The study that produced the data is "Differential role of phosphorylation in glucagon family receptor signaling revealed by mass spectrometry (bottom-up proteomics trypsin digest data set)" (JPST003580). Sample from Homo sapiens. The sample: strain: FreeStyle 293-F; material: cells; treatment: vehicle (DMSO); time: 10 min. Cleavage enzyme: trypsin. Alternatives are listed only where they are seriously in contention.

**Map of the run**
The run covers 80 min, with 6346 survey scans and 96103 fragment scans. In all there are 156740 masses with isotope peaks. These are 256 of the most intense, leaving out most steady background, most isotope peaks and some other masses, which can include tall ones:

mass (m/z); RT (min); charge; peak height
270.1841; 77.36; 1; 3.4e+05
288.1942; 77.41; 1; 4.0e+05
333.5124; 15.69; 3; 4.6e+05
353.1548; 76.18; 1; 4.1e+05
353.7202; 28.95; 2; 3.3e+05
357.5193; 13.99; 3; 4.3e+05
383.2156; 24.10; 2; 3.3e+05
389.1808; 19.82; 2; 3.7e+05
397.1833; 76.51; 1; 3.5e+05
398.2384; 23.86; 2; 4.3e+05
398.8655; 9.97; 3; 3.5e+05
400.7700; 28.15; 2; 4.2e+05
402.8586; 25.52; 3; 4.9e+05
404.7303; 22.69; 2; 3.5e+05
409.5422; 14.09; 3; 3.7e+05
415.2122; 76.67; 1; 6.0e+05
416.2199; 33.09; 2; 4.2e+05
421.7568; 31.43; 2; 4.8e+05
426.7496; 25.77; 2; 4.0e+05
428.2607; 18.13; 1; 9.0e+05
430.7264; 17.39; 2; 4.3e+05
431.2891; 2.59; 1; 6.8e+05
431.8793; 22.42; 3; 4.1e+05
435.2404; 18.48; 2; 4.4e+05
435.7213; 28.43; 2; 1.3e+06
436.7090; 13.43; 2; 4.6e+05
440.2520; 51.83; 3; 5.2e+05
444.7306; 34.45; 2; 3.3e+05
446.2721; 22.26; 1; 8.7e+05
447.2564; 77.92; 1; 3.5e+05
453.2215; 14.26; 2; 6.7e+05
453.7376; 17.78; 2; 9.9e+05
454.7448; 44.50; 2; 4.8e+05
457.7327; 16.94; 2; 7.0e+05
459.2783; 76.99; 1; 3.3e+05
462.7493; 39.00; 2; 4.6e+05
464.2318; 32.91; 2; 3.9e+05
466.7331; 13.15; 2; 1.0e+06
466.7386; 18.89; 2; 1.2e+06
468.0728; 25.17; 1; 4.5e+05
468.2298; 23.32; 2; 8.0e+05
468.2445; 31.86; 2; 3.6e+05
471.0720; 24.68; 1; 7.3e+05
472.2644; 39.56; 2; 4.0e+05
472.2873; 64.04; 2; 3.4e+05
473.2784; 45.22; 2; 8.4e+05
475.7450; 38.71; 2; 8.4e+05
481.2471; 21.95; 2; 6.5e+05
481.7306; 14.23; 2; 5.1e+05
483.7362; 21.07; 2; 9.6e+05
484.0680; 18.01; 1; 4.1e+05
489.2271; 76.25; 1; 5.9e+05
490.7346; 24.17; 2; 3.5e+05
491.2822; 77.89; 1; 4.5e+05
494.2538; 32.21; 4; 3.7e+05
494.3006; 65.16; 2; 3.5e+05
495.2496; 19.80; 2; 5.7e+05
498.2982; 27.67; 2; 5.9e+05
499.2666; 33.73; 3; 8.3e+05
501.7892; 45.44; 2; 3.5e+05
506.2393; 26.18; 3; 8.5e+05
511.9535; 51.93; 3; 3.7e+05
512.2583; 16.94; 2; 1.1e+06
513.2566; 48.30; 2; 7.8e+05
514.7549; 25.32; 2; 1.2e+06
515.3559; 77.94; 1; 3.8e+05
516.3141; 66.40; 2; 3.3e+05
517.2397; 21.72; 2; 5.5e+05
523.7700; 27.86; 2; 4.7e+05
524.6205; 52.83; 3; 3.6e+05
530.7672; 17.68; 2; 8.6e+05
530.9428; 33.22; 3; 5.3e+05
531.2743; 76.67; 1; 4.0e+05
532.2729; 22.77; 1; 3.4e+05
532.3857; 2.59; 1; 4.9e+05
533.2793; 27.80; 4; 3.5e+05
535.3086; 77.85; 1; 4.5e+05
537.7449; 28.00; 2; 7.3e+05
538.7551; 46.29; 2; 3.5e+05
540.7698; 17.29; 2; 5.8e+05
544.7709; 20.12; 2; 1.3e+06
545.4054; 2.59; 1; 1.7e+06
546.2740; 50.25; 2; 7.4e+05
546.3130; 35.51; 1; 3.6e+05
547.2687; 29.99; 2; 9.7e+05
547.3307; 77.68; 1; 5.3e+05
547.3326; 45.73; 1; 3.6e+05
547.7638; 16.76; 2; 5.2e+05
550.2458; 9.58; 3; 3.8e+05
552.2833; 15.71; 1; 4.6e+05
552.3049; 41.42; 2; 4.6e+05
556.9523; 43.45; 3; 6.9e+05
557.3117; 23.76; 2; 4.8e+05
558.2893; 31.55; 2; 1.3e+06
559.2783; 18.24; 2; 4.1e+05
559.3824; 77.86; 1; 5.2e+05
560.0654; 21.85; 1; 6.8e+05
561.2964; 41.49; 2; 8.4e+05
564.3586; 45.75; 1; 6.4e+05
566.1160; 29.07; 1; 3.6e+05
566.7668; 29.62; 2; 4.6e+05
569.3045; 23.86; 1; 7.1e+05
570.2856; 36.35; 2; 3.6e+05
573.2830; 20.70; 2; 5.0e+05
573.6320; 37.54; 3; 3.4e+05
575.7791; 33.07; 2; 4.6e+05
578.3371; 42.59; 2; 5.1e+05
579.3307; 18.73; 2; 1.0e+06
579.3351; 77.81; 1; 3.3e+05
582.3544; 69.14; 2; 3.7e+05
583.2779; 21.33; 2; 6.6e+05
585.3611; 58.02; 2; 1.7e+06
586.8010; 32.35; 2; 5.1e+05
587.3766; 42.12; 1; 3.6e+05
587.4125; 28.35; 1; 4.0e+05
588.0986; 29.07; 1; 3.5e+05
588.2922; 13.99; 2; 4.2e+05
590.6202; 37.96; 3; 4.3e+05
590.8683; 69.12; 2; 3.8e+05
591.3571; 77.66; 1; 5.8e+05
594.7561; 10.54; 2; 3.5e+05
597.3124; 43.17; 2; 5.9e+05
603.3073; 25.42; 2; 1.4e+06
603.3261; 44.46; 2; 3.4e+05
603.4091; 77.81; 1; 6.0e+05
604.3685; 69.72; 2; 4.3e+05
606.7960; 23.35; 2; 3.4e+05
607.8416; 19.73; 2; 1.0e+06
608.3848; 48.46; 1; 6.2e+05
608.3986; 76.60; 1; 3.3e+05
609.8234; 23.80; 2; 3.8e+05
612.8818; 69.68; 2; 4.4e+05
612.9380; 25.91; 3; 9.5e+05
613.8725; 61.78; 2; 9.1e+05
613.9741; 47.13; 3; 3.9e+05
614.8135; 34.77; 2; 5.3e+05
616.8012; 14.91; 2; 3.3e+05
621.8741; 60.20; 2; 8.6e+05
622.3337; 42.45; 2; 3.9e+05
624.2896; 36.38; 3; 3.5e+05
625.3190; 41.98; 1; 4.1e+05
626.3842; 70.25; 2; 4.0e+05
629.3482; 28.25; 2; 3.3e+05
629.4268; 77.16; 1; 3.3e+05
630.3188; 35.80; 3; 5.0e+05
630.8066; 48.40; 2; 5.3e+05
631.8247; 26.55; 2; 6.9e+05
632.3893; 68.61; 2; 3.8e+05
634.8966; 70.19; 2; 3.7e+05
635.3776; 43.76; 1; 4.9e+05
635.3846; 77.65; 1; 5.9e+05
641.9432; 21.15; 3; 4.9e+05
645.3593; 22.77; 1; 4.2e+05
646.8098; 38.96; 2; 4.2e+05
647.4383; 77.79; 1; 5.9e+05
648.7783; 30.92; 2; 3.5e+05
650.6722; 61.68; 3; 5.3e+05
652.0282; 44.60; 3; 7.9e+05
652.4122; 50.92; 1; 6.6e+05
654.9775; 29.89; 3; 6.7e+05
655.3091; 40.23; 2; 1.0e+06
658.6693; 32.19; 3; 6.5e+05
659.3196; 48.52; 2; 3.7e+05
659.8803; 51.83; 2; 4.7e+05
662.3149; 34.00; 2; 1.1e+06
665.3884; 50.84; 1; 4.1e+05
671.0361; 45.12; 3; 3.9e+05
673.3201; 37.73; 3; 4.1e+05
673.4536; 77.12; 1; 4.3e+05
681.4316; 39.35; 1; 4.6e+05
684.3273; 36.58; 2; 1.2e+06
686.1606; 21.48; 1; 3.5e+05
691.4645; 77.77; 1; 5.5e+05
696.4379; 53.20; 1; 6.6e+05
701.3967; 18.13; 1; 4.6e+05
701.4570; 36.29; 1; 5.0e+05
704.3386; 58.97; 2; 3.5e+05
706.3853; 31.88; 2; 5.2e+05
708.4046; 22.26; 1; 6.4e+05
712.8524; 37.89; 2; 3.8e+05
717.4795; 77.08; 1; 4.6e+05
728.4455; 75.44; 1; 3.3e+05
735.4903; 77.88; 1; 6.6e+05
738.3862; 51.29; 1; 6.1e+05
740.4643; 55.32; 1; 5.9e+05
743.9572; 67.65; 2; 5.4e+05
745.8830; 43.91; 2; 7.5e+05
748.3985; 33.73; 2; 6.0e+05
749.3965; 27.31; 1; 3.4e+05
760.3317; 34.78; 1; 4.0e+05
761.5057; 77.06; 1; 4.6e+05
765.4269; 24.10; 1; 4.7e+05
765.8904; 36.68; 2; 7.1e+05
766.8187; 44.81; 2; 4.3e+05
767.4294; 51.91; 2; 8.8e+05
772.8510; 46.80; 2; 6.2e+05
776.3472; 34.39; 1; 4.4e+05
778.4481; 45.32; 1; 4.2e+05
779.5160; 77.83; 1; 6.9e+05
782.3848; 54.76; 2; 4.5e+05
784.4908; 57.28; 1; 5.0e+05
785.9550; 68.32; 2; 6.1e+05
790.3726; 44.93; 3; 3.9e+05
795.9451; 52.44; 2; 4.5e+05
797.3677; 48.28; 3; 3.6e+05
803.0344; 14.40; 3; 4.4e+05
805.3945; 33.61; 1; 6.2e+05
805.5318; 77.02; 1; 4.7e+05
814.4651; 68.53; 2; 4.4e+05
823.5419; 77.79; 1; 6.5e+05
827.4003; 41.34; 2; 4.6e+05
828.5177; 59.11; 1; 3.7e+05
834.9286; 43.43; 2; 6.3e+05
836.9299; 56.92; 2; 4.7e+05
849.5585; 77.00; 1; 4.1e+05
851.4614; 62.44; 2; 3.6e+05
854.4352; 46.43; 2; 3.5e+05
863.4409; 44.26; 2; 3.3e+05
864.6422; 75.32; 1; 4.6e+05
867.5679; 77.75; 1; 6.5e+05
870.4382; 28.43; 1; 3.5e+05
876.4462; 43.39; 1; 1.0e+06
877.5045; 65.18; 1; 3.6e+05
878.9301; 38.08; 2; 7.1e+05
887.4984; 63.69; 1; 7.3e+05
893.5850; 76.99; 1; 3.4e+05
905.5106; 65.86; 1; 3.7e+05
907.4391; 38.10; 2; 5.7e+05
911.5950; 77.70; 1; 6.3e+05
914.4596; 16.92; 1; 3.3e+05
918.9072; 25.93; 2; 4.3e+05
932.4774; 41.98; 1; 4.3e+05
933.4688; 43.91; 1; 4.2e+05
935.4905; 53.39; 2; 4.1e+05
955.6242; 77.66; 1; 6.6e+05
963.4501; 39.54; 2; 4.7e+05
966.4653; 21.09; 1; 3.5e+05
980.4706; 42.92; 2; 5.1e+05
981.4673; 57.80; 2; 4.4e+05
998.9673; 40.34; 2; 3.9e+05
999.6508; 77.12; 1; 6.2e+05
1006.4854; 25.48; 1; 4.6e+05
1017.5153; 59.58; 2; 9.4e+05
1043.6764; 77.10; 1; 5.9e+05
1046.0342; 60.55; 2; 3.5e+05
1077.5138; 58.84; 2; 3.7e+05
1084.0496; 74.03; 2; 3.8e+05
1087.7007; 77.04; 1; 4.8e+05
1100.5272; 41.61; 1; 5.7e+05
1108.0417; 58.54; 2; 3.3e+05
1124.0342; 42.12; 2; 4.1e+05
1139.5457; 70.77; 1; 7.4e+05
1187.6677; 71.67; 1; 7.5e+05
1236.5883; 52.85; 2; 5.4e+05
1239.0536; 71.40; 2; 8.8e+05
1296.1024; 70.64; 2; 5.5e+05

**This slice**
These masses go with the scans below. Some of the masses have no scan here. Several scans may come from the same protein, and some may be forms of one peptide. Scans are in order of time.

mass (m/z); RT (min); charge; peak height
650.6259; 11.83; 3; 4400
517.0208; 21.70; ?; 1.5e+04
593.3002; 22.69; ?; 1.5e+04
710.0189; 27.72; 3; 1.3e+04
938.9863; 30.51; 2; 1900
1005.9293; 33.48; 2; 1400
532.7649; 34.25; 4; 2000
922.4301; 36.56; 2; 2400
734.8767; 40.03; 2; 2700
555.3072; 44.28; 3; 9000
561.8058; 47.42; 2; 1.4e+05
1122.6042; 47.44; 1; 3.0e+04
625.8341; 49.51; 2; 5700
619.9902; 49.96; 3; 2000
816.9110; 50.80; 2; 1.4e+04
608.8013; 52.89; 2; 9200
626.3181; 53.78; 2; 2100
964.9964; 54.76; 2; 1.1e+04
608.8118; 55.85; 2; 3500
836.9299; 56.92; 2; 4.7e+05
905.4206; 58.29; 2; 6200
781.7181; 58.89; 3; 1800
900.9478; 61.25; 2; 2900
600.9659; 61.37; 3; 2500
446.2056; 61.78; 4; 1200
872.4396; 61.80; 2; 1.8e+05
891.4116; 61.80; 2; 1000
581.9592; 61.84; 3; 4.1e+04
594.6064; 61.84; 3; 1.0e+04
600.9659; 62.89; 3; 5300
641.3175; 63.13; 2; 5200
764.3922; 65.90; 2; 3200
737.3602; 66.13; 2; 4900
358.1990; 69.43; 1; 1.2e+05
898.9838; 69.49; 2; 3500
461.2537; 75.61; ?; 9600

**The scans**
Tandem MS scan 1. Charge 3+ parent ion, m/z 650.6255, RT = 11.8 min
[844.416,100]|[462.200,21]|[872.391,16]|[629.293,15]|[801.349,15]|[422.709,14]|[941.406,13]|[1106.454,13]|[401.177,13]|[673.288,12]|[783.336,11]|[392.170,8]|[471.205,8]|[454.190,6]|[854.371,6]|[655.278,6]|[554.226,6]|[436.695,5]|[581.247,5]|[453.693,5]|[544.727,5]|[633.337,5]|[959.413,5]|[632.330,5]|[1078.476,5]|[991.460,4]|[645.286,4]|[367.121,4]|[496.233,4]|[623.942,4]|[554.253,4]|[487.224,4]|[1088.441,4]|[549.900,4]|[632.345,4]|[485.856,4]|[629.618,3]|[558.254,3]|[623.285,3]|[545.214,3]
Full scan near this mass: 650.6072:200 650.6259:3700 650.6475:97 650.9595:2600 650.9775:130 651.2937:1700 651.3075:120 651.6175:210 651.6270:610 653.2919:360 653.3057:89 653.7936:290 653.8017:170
Annotated peaks:
632.330 → y6
844.416 → y8
422.709 → y8²⁺
991.460 → y9
496.233 → y9²⁺
1078.476 → y10
558.254 → b4
673.288 → b5
801.349 → b6
401.177 → b6²⁺
872.391 → b7
436.695 → b7²⁺
959.413 → b8
1106.454 → b9
487.224 → y9-H2O²⁺
655.278 → b5-H2O
783.336 → b6-H2O
392.170 → b6-H2O²⁺
854.371 → b7-H2O
941.406 → b8-H2O
471.205 → b8-H2O²⁺
1088.441 → b9-H2O
544.727 → b9-H2O²⁺
545.214 → b9-NH3²⁺
629.293 → parent-CH4SO³⁺
Leading candidate: [Carbamidomethyl]-ERNTDQASM[Oxidation]PDNTAAQK
Certainty: 0.30

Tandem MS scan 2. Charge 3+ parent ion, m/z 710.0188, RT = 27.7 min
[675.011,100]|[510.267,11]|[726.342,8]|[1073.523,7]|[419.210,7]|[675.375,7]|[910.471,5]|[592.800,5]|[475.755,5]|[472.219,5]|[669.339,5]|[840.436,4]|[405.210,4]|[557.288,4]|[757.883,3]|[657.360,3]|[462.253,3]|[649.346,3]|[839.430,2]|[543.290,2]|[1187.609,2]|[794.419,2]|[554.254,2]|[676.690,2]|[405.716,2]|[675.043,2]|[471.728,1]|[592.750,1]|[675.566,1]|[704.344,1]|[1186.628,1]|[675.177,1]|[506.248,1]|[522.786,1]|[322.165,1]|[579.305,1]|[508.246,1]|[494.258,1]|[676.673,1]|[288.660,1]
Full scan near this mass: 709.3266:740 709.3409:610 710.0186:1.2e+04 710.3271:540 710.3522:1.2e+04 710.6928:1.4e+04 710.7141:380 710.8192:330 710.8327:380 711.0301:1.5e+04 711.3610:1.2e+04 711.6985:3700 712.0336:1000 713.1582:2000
Annotated peaks:
510.267 → y4
726.342 → y6
839.430 → y7
910.471 → y8
1073.523 → y9
1186.628 → y10
554.254 → b4
471.728 → b7²⁺
405.210 → b3-H2O
704.344 → parent-NH3³⁺
Leading candidate: RHEMPPH[Carbamidomethyl]IYAITDTAYR
Certainty: 0.35

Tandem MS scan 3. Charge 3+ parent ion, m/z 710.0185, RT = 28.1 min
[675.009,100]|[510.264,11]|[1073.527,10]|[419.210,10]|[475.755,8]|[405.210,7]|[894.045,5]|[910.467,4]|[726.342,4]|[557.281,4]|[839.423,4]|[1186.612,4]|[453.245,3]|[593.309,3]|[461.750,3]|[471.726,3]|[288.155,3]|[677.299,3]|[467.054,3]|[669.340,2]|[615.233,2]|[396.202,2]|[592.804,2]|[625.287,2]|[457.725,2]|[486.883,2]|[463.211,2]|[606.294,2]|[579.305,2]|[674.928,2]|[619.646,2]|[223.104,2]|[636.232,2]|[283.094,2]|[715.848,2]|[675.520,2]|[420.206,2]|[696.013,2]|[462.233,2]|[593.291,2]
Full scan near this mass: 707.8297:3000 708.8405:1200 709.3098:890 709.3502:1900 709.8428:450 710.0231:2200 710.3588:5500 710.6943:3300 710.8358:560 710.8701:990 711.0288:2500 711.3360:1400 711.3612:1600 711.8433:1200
Annotated peaks:
510.264 → y4
625.287 → y5
726.342 → y6
839.423 → y7
910.467 → y8
1073.527 → y9
1186.612 → y10
593.291 → y15³⁺
471.726 → b7²⁺
463.211 → b3-NH3
Leading candidate: [Carbamidomethyl]-RHEMPPHIYAITDTAYR
Certainty: 0.25
Lower-ranked matches: RH[Carbamidomethyl]EMPPHIYAITDTAYR - 0.05

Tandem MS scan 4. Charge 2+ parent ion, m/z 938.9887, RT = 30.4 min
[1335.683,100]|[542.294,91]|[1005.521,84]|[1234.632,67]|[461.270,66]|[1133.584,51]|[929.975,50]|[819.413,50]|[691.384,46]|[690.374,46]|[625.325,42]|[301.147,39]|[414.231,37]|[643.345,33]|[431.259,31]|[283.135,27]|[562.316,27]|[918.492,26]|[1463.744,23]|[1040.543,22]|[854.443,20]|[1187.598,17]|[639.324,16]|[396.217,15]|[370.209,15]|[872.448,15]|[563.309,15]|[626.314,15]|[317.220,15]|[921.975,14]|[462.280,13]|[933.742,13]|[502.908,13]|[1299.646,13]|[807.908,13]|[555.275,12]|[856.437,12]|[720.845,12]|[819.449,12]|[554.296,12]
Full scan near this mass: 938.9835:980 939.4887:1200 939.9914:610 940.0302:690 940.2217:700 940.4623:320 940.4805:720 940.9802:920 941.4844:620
Annotated peaks:
317.220 → y3
461.270 → y5
562.316 → y6
690.374 → y8
819.413 → y9
918.492 → y10
1005.521 → y11
1133.584 → y12
1234.632 → y13
1335.683 → y14
1463.744 → y15
301.147 → b3
414.231 → b4
542.294 → b5
643.345 → b6
872.448 → b8
1187.598 → b11
283.135 → b3-H2O
396.217 → b4-H2O
625.325 → b6-H2O
626.314 → b6-NH3
854.443 → b8-H2O
1040.543 → b10-H2O
929.975 → parent-H2O²⁺
370.209 → internal QLQ
Leading candidate: ATQLQTTQSVEGATGSAVK
Certainty: 0.99

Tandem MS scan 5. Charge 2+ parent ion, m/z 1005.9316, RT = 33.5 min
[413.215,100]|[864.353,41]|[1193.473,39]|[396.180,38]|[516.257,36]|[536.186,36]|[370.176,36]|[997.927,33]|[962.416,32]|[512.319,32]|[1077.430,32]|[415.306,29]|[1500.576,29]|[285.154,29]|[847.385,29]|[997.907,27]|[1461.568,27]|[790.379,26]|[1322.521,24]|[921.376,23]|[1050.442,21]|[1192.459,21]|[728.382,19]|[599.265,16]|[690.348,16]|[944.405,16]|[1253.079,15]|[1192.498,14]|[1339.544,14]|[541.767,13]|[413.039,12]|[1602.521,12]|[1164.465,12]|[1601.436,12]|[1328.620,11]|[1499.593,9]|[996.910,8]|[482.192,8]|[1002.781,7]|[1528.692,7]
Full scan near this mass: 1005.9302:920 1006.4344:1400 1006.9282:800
Annotated peaks:
790.379 → y7
847.385 → y8
962.416 → y9
1077.430 → y10
1192.459 → y11
1339.544 → y12
1499.593 → y13
285.154 → b2
413.215 → b3
1164.465 → b9
1322.521 → b11
944.405 → y9-H2O
996.910 → parent-H2O²⁺
Leading candidate: [Carbamidomethyl]-LNQVC[Carbamidomethyl]FDDDGTSSPQDR
Certainty: 0.70

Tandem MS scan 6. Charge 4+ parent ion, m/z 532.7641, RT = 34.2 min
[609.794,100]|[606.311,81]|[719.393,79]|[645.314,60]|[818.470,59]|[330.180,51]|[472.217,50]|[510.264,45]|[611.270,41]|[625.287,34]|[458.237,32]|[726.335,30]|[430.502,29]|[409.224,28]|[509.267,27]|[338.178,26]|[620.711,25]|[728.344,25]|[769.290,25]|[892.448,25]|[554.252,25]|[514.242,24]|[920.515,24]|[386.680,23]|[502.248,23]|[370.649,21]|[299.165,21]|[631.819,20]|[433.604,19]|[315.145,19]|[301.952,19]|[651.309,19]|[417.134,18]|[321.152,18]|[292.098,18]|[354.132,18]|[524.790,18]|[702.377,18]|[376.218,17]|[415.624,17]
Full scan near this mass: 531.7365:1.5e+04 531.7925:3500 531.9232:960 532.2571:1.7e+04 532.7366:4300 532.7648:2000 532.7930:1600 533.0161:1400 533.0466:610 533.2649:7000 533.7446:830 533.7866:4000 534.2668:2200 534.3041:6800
Annotated peaks:
338.178 → y2
409.224 → y3
510.264 → y4
625.287 → y5
726.335 → y6
611.270 → b4
609.794 → b9²⁺
645.314 → b10²⁺
321.152 → y2-NH3
892.448 → y8-H2O
Leading candidate: [Carbamidomethyl]-RHEMPPHIYAITDTAYR
Certainty: 0.35
Lower-ranked matches: RH[Carbamidomethyl]EMPPHIYAITDTAYR - 0.20; RHEMPPH[Carbamidomethyl]IYAITDTAYR - 0.05; RHE[Carbamidomethyl]MPPHIYAITDTAYR - 0.05

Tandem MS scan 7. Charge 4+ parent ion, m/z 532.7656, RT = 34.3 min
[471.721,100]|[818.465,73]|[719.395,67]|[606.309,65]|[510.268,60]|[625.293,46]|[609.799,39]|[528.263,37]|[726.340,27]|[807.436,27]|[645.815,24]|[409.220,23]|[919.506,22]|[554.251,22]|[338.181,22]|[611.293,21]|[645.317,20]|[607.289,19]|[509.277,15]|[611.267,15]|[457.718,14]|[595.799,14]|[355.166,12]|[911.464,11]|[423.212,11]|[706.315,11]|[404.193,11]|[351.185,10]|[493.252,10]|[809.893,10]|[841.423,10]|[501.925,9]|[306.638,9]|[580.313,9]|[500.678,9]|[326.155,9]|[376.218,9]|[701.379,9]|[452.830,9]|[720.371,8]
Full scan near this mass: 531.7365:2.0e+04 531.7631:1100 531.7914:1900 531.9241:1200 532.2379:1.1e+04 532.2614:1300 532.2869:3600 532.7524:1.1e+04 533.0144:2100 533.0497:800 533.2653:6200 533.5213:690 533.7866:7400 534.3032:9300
Annotated peaks:
338.181 → y2
409.220 → y3
510.268 → y4
625.293 → y5
726.340 → y6
493.252 → y12³⁺
423.212 → b3
554.251 → b4
326.155 → b5²⁺
471.721 → b7²⁺
528.263 → b8²⁺
609.799 → b9²⁺
645.317 → b10²⁺
501.925 → b12³⁺
809.893 → b13²⁺
607.289 → y5-H2O
355.166 → y6-NH3²⁺
645.815 → b10²⁺ isotope
Leading candidate: RHEMPPH[Carbamidomethyl]IYAITDTAYR
Certainty: 0.70

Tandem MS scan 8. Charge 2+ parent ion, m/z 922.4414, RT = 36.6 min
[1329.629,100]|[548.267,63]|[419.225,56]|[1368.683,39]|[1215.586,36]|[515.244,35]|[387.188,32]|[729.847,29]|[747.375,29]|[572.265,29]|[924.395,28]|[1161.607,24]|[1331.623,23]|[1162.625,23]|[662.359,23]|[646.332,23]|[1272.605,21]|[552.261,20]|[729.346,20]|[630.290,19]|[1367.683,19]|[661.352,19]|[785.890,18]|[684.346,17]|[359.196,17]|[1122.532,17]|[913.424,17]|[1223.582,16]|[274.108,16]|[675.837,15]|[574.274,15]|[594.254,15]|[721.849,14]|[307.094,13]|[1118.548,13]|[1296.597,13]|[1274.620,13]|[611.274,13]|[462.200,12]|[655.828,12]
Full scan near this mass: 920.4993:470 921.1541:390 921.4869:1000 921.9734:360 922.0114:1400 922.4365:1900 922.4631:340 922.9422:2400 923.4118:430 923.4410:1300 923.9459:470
Annotated peaks:
419.225 → y5
548.267 → y6
661.352 → y7
1215.586 → y12
1272.605 → y13
1329.629 → y14
729.346 → y15²⁺
785.890 → y16²⁺
387.188 → b4
515.244 → b5
572.265 → b6
1296.597 → b13
611.274 → b7-H2O
913.424 → parent-H2O²⁺
729.847 → y15²⁺ isotope
Leading candidate: SGELQGGPDDNLIEGGGTK
Certainty: 0.99

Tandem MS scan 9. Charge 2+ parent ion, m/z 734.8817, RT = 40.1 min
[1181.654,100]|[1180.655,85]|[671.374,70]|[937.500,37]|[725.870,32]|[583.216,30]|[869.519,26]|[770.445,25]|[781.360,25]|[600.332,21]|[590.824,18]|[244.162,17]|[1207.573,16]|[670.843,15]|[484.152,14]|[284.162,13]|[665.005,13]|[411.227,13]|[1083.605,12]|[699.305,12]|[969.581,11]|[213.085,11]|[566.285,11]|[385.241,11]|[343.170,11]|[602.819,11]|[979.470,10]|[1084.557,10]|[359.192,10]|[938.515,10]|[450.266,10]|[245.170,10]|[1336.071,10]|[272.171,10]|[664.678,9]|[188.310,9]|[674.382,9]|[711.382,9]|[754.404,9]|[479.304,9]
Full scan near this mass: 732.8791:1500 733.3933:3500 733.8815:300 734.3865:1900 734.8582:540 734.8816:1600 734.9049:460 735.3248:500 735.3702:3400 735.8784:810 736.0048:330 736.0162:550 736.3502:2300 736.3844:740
Annotated peaks:
244.162 → y2
359.192 → y3
600.332 → y5
671.374 → y6
770.445 → y7
869.519 → y8
1083.605 → y10
1180.655 → y11
590.824 → y11²⁺
670.843 → y12²⁺
699.305 → b6
484.152 → b4-NH3
583.216 → b5-NH3
781.360 → b7-NH3
979.470 → b9-H2O
1207.573 → b11-H2O
725.870 → parent-H2O²⁺
213.085 → internal PD
1181.654 → y11 isotope
Leading candidate: QC[Carbamidomethyl]PDVVVAQIDPK
Certainty: 0.99

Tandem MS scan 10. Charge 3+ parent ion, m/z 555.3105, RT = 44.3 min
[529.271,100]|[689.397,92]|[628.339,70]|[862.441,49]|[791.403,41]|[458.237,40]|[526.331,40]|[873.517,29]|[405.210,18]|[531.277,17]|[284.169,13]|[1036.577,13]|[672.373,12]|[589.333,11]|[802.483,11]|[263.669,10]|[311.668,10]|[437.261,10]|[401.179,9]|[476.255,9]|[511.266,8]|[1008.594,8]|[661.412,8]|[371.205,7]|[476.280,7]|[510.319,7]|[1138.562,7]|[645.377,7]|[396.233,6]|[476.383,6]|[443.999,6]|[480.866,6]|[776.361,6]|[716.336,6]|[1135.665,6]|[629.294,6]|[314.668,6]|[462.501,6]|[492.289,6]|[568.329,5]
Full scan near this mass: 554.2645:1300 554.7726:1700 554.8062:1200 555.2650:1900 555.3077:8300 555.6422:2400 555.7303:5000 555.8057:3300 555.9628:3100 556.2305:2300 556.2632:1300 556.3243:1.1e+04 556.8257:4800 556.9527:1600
Annotated peaks:
284.169 → y2
371.205 → y3
458.237 → y4
529.271 → y5
628.339 → y6
314.668 → y6²⁺
791.403 → y7
862.441 → y8
526.331 → b4
263.669 → b4²⁺
689.397 → b5
802.483 → b6
873.517 → b7
437.261 → b7²⁺
1036.577 → b8
1135.665 → b9
568.329 → b9²⁺
511.266 → y5-H2O
672.373 → b5-NH3
405.210 → internal IQY
Leading candidate: [Carbamidomethyl]-KVIQYLAYVASSHK
Certainty: 0.65

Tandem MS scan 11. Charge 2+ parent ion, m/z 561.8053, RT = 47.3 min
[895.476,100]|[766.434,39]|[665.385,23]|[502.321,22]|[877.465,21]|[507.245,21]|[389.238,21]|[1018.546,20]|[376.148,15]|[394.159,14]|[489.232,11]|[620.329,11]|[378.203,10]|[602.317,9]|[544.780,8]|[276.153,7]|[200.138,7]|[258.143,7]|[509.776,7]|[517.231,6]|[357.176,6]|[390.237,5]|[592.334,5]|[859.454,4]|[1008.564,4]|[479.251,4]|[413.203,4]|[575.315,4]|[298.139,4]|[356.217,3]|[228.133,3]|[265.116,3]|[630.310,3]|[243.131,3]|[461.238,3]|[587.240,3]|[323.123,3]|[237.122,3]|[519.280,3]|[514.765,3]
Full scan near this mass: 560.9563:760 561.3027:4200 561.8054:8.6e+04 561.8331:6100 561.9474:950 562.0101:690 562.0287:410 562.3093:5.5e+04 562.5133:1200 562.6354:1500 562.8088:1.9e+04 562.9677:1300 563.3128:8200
Annotated peaks:
276.153 → y2
389.238 → y3
502.321 → y4
665.385 → y5
766.434 → y6
895.476 → y7
1008.564 → y8
228.133 → b2
357.176 → b3
258.143 → y2-H2O
877.465 → y7-H2O
200.138 → a2
237.122 → internal TY-CO
243.131 → internal IE
265.116 → internal TY
356.217 → internal LLE
376.148 → internal ETY-H2O
378.203 → internal TYL
390.237 → internal YLL
394.159 → internal ETY
507.245 → internal IETY
519.280 → internal YLLE
Leading candidate: NIETYLLEK
Certainty: 0.99

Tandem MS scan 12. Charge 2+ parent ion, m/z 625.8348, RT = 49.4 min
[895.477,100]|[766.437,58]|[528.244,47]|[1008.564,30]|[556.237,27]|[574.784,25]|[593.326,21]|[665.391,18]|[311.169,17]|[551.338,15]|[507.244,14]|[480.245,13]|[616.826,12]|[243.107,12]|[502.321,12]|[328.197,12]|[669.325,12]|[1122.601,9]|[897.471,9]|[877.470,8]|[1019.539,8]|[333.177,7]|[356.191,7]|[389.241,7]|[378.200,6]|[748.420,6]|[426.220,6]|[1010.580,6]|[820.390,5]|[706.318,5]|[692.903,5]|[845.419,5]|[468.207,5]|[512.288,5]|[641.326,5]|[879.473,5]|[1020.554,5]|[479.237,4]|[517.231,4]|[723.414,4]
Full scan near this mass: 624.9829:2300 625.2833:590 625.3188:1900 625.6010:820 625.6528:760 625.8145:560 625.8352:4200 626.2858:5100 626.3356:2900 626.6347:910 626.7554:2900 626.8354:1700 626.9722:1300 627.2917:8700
Compared with scan 11, this peptide measures about 128.06 Da heavier. Recurring here: scan 11's y3, y4, y5, y6, y7 and y8. Shifted by that mass: that scan's b2 to 356.191 (b4 here).
Annotated peaks:
389.241 → y3
502.321 → y4
665.391 → y5
766.437 → y6
895.477 → y7
1008.564 → y8
1122.601 → y9
243.107 → b3
356.191 → b4
748.420 → y6-H2O
877.470 → y7-H2O
468.207 → b5-NH3
845.419 → b8-NH3
328.197 → a4
616.826 → parent-H2O²⁺
378.200 → internal TYL
507.244 → internal IETY
Leading candidate: GANIETYLLEK
Certainty: 0.99

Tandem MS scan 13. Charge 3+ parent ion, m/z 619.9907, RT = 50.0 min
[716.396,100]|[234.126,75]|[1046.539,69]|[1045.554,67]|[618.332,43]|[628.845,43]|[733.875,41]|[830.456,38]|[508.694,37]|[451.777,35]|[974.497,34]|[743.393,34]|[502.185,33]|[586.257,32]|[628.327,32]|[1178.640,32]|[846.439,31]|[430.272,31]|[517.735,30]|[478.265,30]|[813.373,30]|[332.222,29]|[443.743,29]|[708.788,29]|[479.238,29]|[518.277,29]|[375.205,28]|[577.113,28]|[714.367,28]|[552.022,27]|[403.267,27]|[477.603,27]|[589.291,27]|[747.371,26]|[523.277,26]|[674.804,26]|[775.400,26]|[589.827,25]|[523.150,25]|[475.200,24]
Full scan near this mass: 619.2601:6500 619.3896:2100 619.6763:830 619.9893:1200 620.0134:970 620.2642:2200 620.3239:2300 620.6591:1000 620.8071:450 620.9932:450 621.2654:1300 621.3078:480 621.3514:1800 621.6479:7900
Annotated peaks:
403.267 → y3
775.400 → y6
846.439 → y7
974.497 → y8
1045.554 → y9
523.277 → y9²⁺
375.205 → b3
479.238 → y8-NH3²⁺
733.875 → y13-NH3²⁺
586.257 → b5-NH3
234.126 → a2
Leading candidate: NFINNPLAQADWAAK[Carbamidomethyl]K
Certainty: 0.30
Lower-ranked matches: NFINNPLAQAD[Carbamidomethyl]WAAKK - 0.05

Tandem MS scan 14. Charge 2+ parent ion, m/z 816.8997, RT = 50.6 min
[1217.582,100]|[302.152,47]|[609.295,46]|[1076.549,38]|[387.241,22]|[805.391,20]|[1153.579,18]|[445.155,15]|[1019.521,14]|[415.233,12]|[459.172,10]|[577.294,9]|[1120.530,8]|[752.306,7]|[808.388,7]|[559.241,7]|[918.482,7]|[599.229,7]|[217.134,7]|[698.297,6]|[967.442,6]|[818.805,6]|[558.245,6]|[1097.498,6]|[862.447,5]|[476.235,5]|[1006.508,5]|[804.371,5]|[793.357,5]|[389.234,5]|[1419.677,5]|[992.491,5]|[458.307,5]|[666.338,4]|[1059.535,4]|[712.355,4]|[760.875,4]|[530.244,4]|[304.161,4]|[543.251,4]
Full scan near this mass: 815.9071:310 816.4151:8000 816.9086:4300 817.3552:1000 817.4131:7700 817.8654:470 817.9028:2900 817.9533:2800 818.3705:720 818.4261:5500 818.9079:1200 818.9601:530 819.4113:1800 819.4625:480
Annotated peaks: no ion series assigned
Leading candidate: no confident match

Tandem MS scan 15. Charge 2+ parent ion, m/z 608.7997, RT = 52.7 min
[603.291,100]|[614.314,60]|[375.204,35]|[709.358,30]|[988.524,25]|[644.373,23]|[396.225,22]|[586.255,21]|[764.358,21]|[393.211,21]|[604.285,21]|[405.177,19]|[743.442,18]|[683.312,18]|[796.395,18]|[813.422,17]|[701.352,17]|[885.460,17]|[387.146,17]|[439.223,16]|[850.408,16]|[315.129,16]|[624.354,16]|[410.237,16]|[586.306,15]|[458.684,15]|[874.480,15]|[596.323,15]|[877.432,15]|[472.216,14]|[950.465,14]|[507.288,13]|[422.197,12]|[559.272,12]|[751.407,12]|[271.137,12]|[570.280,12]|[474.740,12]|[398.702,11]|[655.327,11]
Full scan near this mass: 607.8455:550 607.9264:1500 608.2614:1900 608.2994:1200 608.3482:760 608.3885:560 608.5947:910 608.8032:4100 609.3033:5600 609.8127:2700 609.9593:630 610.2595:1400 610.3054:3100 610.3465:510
Annotated peaks:
614.314 → y6
375.204 → b3
603.291 → b5
813.422 → b7
315.129 → y3-H2O
387.146 → y4-NH3
472.216 → b4-NH3
586.255 → b5-NH3
683.312 → b6-NH3
796.395 → b7-NH3
396.225 → internal NPLA
410.237 → internal PLAQ
Leading candidate: NFINNPLAQAD
Certainty: 0.60

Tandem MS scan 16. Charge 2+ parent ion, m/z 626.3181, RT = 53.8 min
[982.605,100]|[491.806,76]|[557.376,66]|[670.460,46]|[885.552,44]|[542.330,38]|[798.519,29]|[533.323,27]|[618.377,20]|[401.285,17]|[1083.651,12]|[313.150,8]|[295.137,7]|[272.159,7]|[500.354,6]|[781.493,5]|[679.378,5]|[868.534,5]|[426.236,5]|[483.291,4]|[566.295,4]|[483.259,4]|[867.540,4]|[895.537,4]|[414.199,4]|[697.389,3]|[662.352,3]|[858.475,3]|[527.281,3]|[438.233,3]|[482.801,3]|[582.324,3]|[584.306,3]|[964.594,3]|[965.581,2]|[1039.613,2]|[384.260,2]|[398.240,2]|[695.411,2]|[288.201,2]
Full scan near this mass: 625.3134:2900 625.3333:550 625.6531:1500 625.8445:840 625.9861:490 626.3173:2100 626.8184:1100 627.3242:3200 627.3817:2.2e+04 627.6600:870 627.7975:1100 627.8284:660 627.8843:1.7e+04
Annotated peaks:
858.475 → y7
Leading candidate: YTELEYIHAL
Certainty: 0.50

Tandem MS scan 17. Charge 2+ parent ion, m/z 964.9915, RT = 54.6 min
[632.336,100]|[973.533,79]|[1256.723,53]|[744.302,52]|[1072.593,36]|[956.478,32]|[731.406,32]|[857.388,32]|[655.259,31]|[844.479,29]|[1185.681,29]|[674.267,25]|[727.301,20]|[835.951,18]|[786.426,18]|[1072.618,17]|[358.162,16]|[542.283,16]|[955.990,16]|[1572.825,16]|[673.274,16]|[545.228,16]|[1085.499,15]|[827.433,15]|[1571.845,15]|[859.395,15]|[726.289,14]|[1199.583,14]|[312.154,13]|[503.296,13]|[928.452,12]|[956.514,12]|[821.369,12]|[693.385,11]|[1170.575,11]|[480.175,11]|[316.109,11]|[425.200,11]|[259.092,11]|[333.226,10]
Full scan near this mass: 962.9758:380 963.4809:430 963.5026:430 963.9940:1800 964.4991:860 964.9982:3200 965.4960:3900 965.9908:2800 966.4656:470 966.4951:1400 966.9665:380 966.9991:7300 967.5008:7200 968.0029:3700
Annotated peaks:
503.296 → y4
632.336 → y5
731.406 → y6
844.479 → y7
973.533 → y8
1072.593 → y9
1185.681 → y10
1256.723 → y11
693.385 → y12²⁺
1571.845 → y14
786.426 → y14²⁺
835.951 → y15²⁺
259.092 → b2
358.162 → b3
673.274 → b6
744.302 → b7
857.388 → b8
1085.499 → b10
956.514 → y8-NH3
827.433 → y15-NH3²⁺
655.259 → b6-H2O
726.289 → b7-H2O
955.990 → parent-H2O²⁺
956.478 → parent-NH3²⁺
Leading candidate: EEVGEEAIVELVENGK[Carbamidomethyl]K
Certainty: 0.65
Lower-ranked matches: EEVGEEAIVELVE[Carbamidomethyl]NGKK - 0.05

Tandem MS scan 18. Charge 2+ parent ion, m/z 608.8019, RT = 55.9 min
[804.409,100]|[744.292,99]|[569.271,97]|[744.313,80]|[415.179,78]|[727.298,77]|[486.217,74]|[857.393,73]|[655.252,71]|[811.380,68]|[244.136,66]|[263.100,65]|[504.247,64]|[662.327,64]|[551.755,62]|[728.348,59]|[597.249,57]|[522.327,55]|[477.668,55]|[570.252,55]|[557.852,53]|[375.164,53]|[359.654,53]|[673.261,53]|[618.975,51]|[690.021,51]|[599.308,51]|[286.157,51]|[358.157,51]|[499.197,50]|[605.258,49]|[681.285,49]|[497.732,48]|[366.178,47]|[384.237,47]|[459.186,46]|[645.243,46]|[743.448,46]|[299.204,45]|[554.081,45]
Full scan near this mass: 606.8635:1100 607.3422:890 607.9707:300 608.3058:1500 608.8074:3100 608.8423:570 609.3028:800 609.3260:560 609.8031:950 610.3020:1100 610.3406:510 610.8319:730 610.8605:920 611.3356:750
Annotated peaks:
358.157 → b3
415.179 → b4
673.261 → b6
744.313 → b7
857.393 → b8
655.252 → b6-H2O
Leading candidate: EEVGEEAIVEL
Certainty: 0.98

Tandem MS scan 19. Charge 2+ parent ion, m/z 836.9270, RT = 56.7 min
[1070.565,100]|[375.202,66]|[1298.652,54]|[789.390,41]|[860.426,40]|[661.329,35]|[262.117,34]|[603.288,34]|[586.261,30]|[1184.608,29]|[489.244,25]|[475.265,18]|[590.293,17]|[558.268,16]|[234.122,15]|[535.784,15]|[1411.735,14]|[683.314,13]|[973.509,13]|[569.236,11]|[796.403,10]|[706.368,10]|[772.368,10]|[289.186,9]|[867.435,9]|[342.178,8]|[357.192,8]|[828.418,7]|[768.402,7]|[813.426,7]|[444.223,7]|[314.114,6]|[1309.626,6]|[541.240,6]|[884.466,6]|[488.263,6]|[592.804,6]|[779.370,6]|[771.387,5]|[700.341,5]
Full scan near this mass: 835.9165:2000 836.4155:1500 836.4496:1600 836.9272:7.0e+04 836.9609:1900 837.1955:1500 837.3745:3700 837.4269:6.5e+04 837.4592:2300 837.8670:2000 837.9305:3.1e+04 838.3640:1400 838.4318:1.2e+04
Annotated peaks:
289.186 → y3
475.265 → y4
590.293 → y5
661.329 → y6
789.390 → y7
860.426 → y8
973.509 → y9
1070.565 → y10
535.784 → y10²⁺
1184.608 → y11
592.804 → y11²⁺
1298.652 → y12
1411.735 → y13
706.368 → y13²⁺
262.117 → b2
375.202 → b3
489.244 → b4
603.288 → b5
700.341 → b6
813.426 → b7
884.466 → b8
771.387 → y7-H2O
772.368 → y7-NH3
357.192 → b3-H2O
586.261 → b5-NH3
683.314 → b6-NH3
796.403 → b7-NH3
867.435 → b8-NH3
234.122 → a2
828.418 → parent-NH3²⁺
342.178 → internal INN
Leading candidate: NFINNPLAQADWAAK
Certainty: 0.99

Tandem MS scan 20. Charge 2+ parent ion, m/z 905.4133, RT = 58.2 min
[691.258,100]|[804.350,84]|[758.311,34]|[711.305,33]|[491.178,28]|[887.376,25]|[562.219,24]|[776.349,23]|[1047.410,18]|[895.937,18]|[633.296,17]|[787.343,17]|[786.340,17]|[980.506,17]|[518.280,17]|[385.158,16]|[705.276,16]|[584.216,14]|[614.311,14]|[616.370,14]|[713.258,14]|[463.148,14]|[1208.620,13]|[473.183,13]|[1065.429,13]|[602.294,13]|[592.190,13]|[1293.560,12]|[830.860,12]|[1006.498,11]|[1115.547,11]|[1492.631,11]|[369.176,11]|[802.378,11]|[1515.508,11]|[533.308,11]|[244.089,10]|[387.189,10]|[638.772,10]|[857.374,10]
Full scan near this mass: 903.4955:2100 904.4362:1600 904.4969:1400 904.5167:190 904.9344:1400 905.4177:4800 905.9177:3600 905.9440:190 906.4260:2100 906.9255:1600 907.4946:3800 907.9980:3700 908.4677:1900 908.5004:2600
Annotated peaks:
518.280 → y5
1006.498 → y9
491.178 → b4
562.219 → b5
691.258 → b6
804.350 → b7
1065.429 → b9
1492.631 → b13
614.311 → y6-H2O
786.340 → b7-H2O
887.376 → b8-H2O
1047.410 → b9-H2O
776.349 → a7
387.189 → internal EASV
463.148 → internal EDM[Oxidation]A
787.343 → b7-H2O isotope
Leading candidate: VEDM[Oxidation]AELTC[Carbamidomethyl]LNEASVL
Certainty: 0.90

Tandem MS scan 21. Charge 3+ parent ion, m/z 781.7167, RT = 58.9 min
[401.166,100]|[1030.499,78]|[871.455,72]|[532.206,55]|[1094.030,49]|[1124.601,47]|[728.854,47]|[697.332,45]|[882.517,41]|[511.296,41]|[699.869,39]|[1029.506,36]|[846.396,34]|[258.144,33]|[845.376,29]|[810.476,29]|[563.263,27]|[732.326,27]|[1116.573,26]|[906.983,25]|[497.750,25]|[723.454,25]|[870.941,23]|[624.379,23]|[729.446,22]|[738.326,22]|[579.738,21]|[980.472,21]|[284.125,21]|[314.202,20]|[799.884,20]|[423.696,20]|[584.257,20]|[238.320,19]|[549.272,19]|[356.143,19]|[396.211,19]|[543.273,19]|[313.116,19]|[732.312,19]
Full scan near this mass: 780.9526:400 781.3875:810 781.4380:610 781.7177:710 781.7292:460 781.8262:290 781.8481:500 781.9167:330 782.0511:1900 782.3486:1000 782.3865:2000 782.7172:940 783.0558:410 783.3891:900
Annotated peaks:
511.296 → y4
624.379 → y5
723.454 → y6
810.476 → y7
1124.601 → y10
870.941 → y15²⁺
1029.506 → y18²⁺
1094.030 → y19²⁺
401.166 → b3
532.206 → b4
845.376 → b7
258.144 → a2
Leading candidate: [Carbamidomethyl]-VEDMAELTC[Carbamidomethyl]LNEASVLHNLK
Certainty: 0.90

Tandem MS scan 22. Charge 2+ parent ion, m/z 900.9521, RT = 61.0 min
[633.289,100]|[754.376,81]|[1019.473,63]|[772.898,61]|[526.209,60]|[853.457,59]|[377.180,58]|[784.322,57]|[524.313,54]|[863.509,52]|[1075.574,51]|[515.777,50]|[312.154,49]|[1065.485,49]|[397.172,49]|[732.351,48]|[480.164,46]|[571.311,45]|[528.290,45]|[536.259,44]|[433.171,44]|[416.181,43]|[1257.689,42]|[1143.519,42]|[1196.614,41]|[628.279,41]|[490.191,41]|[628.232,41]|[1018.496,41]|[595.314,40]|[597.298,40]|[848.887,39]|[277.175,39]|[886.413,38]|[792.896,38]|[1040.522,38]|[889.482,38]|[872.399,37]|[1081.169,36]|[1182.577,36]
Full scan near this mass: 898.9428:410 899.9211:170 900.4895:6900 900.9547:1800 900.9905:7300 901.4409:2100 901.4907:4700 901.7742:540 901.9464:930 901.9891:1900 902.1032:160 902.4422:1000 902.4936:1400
Annotated peaks:
397.172 → b3-H2O
Leading candidate: [Carbamidomethyl]-EEVGEEAIVELVENGK
Certainty: 0.10
Lower-ranked matches: EEVGEE[Carbamidomethyl]AIVELVENGK - 0.10; EEVGEEAIVE[Carbamidomethyl]LVENGK - 0.05; EEVGEEAIVELVE[Carbamidomethyl]NGK - 0.05

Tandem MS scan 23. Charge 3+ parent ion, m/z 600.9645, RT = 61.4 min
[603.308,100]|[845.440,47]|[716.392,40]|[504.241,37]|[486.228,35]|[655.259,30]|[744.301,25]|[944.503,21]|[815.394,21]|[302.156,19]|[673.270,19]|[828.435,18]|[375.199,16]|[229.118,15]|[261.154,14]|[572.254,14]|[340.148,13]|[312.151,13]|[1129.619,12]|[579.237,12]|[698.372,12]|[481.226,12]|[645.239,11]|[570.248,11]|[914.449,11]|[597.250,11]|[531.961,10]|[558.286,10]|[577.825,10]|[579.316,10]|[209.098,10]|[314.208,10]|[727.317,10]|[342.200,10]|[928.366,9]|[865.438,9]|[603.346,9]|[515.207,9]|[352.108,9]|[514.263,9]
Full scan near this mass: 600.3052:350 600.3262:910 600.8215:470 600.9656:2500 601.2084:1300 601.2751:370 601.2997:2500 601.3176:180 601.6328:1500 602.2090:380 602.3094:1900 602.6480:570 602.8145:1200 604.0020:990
Annotated peaks: no ion series assigned
Leading candidate: no reliable match

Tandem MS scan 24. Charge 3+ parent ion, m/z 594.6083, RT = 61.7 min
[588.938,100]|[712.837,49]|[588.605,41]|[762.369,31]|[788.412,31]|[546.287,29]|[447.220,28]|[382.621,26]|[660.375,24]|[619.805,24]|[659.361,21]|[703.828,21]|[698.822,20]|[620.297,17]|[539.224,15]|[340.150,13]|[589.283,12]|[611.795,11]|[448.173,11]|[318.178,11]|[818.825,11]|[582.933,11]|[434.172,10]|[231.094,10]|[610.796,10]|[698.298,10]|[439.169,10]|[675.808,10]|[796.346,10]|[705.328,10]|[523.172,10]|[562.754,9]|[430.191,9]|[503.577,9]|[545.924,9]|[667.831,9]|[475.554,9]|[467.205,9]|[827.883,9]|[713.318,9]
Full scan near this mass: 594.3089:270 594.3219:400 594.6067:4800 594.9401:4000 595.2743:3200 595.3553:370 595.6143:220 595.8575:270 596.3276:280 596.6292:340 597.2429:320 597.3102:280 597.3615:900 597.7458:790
Annotated peaks:
318.178 → y3
447.220 → y4
546.287 → y5
659.361 → y6
788.412 → y7
619.805 → y11²⁺
712.837 → y13²⁺
762.369 → y14²⁺
430.191 → y4-NH3
610.796 → y11-H2O²⁺
675.808 → y12-NH3²⁺
703.828 → y13-H2O²⁺
340.150 → b3-H2O
231.094 → a2
588.605 → parent-H2O³⁺
588.938 → parent-NH3³⁺
Leading candidate: EEVGEEAIVELVENGK with a calcium ion in place of two protons (+37.947 Da); the site is not settled
Certainty: 0.90

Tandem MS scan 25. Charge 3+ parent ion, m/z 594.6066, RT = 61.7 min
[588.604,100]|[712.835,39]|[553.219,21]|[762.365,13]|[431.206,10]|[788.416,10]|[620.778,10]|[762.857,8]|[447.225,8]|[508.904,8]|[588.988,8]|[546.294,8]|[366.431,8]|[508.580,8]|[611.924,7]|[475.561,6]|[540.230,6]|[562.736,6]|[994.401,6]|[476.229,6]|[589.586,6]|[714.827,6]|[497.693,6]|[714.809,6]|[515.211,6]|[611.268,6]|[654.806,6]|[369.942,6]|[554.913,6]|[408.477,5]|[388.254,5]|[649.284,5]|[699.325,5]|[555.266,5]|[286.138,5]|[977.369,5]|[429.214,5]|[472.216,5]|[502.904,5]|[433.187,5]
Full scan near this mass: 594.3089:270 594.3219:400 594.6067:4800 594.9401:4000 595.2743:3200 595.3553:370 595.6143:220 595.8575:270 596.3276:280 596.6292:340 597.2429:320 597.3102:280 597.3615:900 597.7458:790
Annotated peaks: no ion series assigned
Leading candidate: unknown

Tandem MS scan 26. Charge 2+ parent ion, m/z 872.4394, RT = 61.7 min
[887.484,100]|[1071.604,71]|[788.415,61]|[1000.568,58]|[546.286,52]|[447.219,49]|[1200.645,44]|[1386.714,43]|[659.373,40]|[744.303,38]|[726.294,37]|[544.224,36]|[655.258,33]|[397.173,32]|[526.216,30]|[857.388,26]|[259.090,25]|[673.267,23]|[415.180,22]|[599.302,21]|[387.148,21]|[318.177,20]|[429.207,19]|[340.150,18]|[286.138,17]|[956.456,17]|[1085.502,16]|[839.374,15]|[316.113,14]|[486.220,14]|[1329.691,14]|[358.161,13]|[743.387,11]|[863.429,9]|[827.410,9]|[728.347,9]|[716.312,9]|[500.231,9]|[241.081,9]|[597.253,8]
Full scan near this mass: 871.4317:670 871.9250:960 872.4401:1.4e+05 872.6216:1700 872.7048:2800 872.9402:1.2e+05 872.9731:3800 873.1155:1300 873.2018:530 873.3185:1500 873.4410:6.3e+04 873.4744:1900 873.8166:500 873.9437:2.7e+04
Compared with scan 24, the neutral mass is about 37.94 Da lighter. Recurring here: that scan's y3, y4, y5, y6 and y7. Shifted by that mass, divided by the ion's charge: scan 24's y14²⁺ to 743.387.
Annotated peaks:
318.177 → y3
447.219 → y4
546.286 → y5
659.373 → y6
788.415 → y7
887.484 → y8
1000.568 → y9
1071.604 → y10
1200.645 → y11
1329.691 → y12
1386.714 → y13
743.387 → y14²⁺
259.090 → b2
358.161 → b3
415.180 → b4
544.224 → b5
673.267 → b6
744.303 → b7
857.388 → b8
956.456 → b9
1085.502 → b10
429.207 → y4-H2O
241.081 → b2-H2O
340.150 → b3-H2O
397.173 → b4-H2O
526.216 → b5-H2O
655.258 → b6-H2O
726.294 → b7-H2O
839.374 → b8-H2O
716.312 → a7
863.429 → parent-H2O²⁺
286.138 → internal EVG
316.113 → internal GEE
387.148 → internal GEEA
Leading candidate: EEVGEEAIVELVENGK
Certainty: 0.99

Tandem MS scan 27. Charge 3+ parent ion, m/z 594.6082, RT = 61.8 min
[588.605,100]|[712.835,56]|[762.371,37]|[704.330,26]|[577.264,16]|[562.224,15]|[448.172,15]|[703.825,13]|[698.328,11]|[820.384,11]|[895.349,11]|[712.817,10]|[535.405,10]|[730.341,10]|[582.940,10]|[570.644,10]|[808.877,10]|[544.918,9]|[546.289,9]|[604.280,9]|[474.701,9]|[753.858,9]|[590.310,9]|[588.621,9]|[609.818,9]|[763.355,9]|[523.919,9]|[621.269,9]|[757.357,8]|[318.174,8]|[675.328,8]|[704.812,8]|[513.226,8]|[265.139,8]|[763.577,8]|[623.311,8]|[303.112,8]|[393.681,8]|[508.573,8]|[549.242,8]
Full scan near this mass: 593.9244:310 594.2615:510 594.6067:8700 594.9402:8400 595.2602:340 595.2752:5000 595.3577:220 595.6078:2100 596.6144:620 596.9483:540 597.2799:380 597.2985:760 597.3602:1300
Annotated peaks: no ion series assigned
Leading candidate: no peptide assigned

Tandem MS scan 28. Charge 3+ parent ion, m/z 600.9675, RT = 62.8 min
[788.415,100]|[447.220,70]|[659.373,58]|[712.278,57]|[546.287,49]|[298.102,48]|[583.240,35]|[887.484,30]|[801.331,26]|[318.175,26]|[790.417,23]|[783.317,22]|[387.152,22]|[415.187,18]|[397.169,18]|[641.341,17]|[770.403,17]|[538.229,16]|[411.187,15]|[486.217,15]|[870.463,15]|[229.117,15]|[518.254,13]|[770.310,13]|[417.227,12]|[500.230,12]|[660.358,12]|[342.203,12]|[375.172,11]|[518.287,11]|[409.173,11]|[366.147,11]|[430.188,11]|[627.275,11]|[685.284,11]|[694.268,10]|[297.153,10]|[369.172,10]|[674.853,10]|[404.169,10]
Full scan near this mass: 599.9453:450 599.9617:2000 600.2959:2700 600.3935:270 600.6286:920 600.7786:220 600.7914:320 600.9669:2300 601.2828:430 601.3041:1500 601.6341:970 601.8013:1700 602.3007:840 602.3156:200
Relative to scan 26, this peptide measures about 57.02 Da heavier. Recurring here: scan 26's y3, y4, y5, y6, y7 and y8. Shifted by that mass: that scan's b3 to 415.187, b7 to 801.331.
Annotated peaks:
318.175 → y3
447.220 → y4
546.287 → y5
659.373 → y6
788.415 → y7
887.484 → y8
415.187 → b3
801.331 → b7
430.188 → y4-NH3
770.403 → y7-H2O
870.463 → y8-NH3
298.102 → b2-H2O
397.169 → b3-H2O
583.240 → b5-H2O
712.278 → b6-H2O
783.317 → b7-H2O
229.117 → internal EV
342.203 → internal IVE
387.152 → internal GEEA
Leading candidate: [Carbamidomethyl]-EEVGEEAIVELVENGK
Certainty: 0.55
Lower-ranked matches: EE[Carbamidomethyl]VGEEAIVELVENGK - 0.10; E[Carbamidomethyl]EVGEEAIVELVENGK - 0.10

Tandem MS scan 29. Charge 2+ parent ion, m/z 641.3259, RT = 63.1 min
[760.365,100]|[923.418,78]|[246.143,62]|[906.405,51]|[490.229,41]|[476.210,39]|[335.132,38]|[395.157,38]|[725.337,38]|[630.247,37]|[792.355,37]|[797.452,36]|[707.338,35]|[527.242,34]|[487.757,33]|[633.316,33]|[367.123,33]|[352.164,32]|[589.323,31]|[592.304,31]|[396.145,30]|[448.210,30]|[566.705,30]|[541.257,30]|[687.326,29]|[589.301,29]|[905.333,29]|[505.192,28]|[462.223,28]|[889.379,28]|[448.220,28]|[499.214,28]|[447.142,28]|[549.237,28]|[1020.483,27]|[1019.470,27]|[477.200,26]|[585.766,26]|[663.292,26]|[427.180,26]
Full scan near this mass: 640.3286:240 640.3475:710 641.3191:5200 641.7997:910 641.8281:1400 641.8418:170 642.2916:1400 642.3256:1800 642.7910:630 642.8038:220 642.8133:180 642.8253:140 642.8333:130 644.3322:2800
Annotated peaks:
246.143 → y3
490.229 → b4
589.301 → b5
760.365 → b7
923.418 → b8
906.405 → b8-NH3
1019.470 → b9-NH3
335.132 → internal NGY
448.220 → internal NGYI
476.210 → internal NFDV
Leading candidate: INFDVNGYIVGA
Certainty: 0.80

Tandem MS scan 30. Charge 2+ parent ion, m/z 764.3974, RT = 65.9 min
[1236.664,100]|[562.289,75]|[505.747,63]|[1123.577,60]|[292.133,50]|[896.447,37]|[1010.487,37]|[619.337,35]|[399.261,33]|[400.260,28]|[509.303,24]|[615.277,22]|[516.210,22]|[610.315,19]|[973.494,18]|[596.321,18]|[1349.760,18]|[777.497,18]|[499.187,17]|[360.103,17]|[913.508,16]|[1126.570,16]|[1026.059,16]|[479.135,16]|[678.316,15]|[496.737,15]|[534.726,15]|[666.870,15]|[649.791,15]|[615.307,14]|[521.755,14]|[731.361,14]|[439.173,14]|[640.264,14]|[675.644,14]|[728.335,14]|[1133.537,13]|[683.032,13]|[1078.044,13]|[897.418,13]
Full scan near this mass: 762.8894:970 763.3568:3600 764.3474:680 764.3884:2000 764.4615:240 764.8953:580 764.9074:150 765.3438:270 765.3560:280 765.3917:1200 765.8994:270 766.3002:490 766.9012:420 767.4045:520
Annotated peaks:
292.133 → y2
913.508 → y8
360.103 → b3
516.210 → b4
615.277 → b5
896.447 → b8
1010.487 → b9
505.747 → b9²⁺
1123.577 → b10
562.289 → b10²⁺
1236.664 → b11
1349.760 → b12
615.307 → y5-NH3
499.187 → b4-NH3
496.737 → b9-H2O²⁺
610.315 → b11-NH3²⁺
666.870 → b12-NH3²⁺
Leading candidate: DDERVPALNLLIC[Carbamidomethyl]
Certainty: 0.99

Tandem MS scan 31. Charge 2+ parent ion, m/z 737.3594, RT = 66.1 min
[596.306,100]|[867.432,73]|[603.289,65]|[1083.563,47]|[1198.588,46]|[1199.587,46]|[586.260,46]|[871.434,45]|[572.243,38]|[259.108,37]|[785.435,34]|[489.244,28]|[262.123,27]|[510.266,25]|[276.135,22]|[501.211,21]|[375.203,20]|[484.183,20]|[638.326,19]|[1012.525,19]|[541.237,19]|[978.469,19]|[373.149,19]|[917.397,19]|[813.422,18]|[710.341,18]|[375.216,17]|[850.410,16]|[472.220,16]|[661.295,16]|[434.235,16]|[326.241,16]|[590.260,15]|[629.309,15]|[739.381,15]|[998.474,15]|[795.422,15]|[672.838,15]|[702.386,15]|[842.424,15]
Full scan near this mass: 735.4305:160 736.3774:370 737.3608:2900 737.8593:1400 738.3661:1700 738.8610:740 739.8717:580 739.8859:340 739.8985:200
Compared with scan 19, the neutral mass is about 199.14 Da lighter. Shared peaks include that scan's b2, b3, b4, b5 and b7. Shifted by that mass: scan 19's y4 to 276.135 (y2 here), y7 to 590.260 (y5 here), y8 to 661.295 (y6 here), y10 to 871.434 (y8 here).
Annotated peaks:
276.135 → y2
590.260 → y5
661.295 → y6
871.434 → y8
262.123 → b2
375.203 → b3
489.244 → b4
603.289 → b5
813.422 → b7
1012.525 → b9
1083.563 → b10
1198.588 → b11
373.149 → y3-H2O
572.243 → y5-H2O
472.220 → b4-NH3
586.260 → b5-NH3
795.422 → b7-H2O
867.432 → b8-NH3
785.435 → a7
501.211 → internal QADW
596.306 → internal PLAQAD
1199.587 → b11 isotope
Leading candidate: NFINNPLAQADWA
Certainty: 0.99

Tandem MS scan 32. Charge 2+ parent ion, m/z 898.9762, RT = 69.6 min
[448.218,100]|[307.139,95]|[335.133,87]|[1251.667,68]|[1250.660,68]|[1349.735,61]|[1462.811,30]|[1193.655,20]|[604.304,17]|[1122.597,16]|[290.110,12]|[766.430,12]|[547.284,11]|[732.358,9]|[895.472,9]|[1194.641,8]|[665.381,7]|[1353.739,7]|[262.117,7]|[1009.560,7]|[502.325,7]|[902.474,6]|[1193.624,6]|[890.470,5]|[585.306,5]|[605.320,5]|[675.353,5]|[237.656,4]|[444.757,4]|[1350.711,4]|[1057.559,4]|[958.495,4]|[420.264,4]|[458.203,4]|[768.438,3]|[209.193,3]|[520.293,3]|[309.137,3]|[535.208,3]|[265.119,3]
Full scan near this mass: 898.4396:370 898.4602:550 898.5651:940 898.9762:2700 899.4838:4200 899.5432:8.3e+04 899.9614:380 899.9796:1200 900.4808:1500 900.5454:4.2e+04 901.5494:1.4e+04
Relative to scan 12, the neutral mass is about 546.28 Da heavier. Shared peaks include that scan's y4, y5, y6, y7 and y9. Shifted by that mass: that scan's b4 to 902.474 (b9 here).
Annotated peaks:
502.325 → y4
665.381 → y5
766.430 → y6
895.472 → y7
1122.597 → y9
1193.655 → y10
1250.660 → y11
1349.735 → y12
1462.811 → y13
335.133 → b3
448.218 → b4
547.284 → b5
604.304 → b6
675.353 → b7
902.474 → b9
307.139 → a3
890.470 → parent-NH3²⁺
265.119 → internal TY
1251.667 → y11 isotope
Leading candidate: NGYIVGANIETYLLEK
Certainty: 0.99

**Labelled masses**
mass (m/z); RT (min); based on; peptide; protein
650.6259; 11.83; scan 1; [Carbamidomethyl]-ERNTDQASM[Oxidation]PDNTAAQK (only a guess); MYH9 (or a close relative), if the peptide is right
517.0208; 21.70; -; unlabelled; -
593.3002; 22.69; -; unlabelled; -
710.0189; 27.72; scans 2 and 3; RHEMPPH[Carbamidomethyl]IYAITDTAYR (only a guess); MYH9, if the peptide is right
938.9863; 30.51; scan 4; ATQLQTTQSVEGATGSAVK; UBAP2L
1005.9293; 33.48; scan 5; [Carbamidomethyl]-LNQVC[Carbamidomethyl]FDDDGTSSPQDR (uncertain); NUP93, if the peptide is right
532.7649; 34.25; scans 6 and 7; RHEMPPH[Carbamidomethyl]IYAITDTAYR (uncertain); MYH9, if the peptide is right
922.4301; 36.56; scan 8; SGELQGGPDDNLIEGGGTK; EXOC4
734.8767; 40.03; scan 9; QC[Carbamidomethyl]PDVVVAQIDPK; GEMIN2
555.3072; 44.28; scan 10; [Carbamidomethyl]-KVIQYLAYVASSHK (uncertain); MYH9, if the peptide is right
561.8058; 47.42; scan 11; NIETYLLEK; MYH9 (or a close relative)
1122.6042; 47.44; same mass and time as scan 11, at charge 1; NIETYLLEK; MYH9 (or a close relative)
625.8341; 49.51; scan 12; GANIETYLLEK; MYH9 (or a close relative)
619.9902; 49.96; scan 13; NFINNPLAQADWAAK[Carbamidomethyl]K (only a guess); MYH9, if the peptide is right
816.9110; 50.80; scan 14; unlabelled; -
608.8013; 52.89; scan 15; NFINNPLAQAD (uncertain); MYH9, if the peptide is right
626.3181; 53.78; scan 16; YTELEYIHAL (only a guess); EXOC4, if the peptide is right
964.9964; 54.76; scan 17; EEVGEEAIVELVENGK[Carbamidomethyl]K (uncertain); MYH9, if the peptide is right
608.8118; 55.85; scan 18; EEVGEEAIVEL; MYH9
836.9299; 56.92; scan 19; NFINNPLAQADWAAK; MYH9
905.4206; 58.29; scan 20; VEDM[Oxidation]AELTC[Carbamidomethyl]LNEASVL; MYH9 (or a close relative)
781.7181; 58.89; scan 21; [Carbamidomethyl]-VEDMAELTC[Carbamidomethyl]LNEASVLHNLK; MYH9 (or a close relative)
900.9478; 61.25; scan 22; [Carbamidomethyl]-EEVGEEAIVELVENGK (only a guess); MYH9, if the peptide is right
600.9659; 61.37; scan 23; unlabelled; -
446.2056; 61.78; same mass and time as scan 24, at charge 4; EEVGEEAIVELVENGK + a calcium ion in place of two protons (+37.947 Da) (site open); MYH9
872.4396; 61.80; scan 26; EEVGEEAIVELVENGK; MYH9
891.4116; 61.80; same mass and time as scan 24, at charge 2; EEVGEEAIVELVENGK with a calcium ion in place of two protons (+37.947 Da); the site is not settled; MYH9
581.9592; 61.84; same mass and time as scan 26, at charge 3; EEVGEEAIVELVENGK; MYH9
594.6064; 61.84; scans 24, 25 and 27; EEVGEEAIVELVENGK and a calcium ion in place of two protons (+37.947 Da), position not fixed by the fragments; MYH9
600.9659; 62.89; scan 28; [Carbamidomethyl]-EEVGEEAIVELVENGK (uncertain); MYH9, if the peptide is right
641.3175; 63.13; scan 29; INFDVNGYIVGA (uncertain); MYH9, if the peptide is right
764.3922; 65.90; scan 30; DDERVPALNLLIC[Carbamidomethyl]; GEMIN2
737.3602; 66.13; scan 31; NFINNPLAQADWA; MYH9
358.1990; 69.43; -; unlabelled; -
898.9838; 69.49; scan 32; NGYIVGANIETYLLEK; MYH9
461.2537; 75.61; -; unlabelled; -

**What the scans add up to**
- Scans 9 and 30: 2 peptides of Gem-associated protein 2 (GEMIN2, O14893). These scans cover residues 62-74 and 252-264 of its 280 residues.
- Scans 11, 12, 18, 19, 20, 21, 24, 26, 31 and 32: 9 peptides of Myosin-9 (MYH9, P35579). These scans cover residues 15-29, 48-63, 83-102 and 246-261 of its 1960 residues. 4 of the peptides could also come from a close relative. Scans 1, 2, 3, 6, 7, 10, 13, 15, 17, 22, 28 and 29 may belong here too.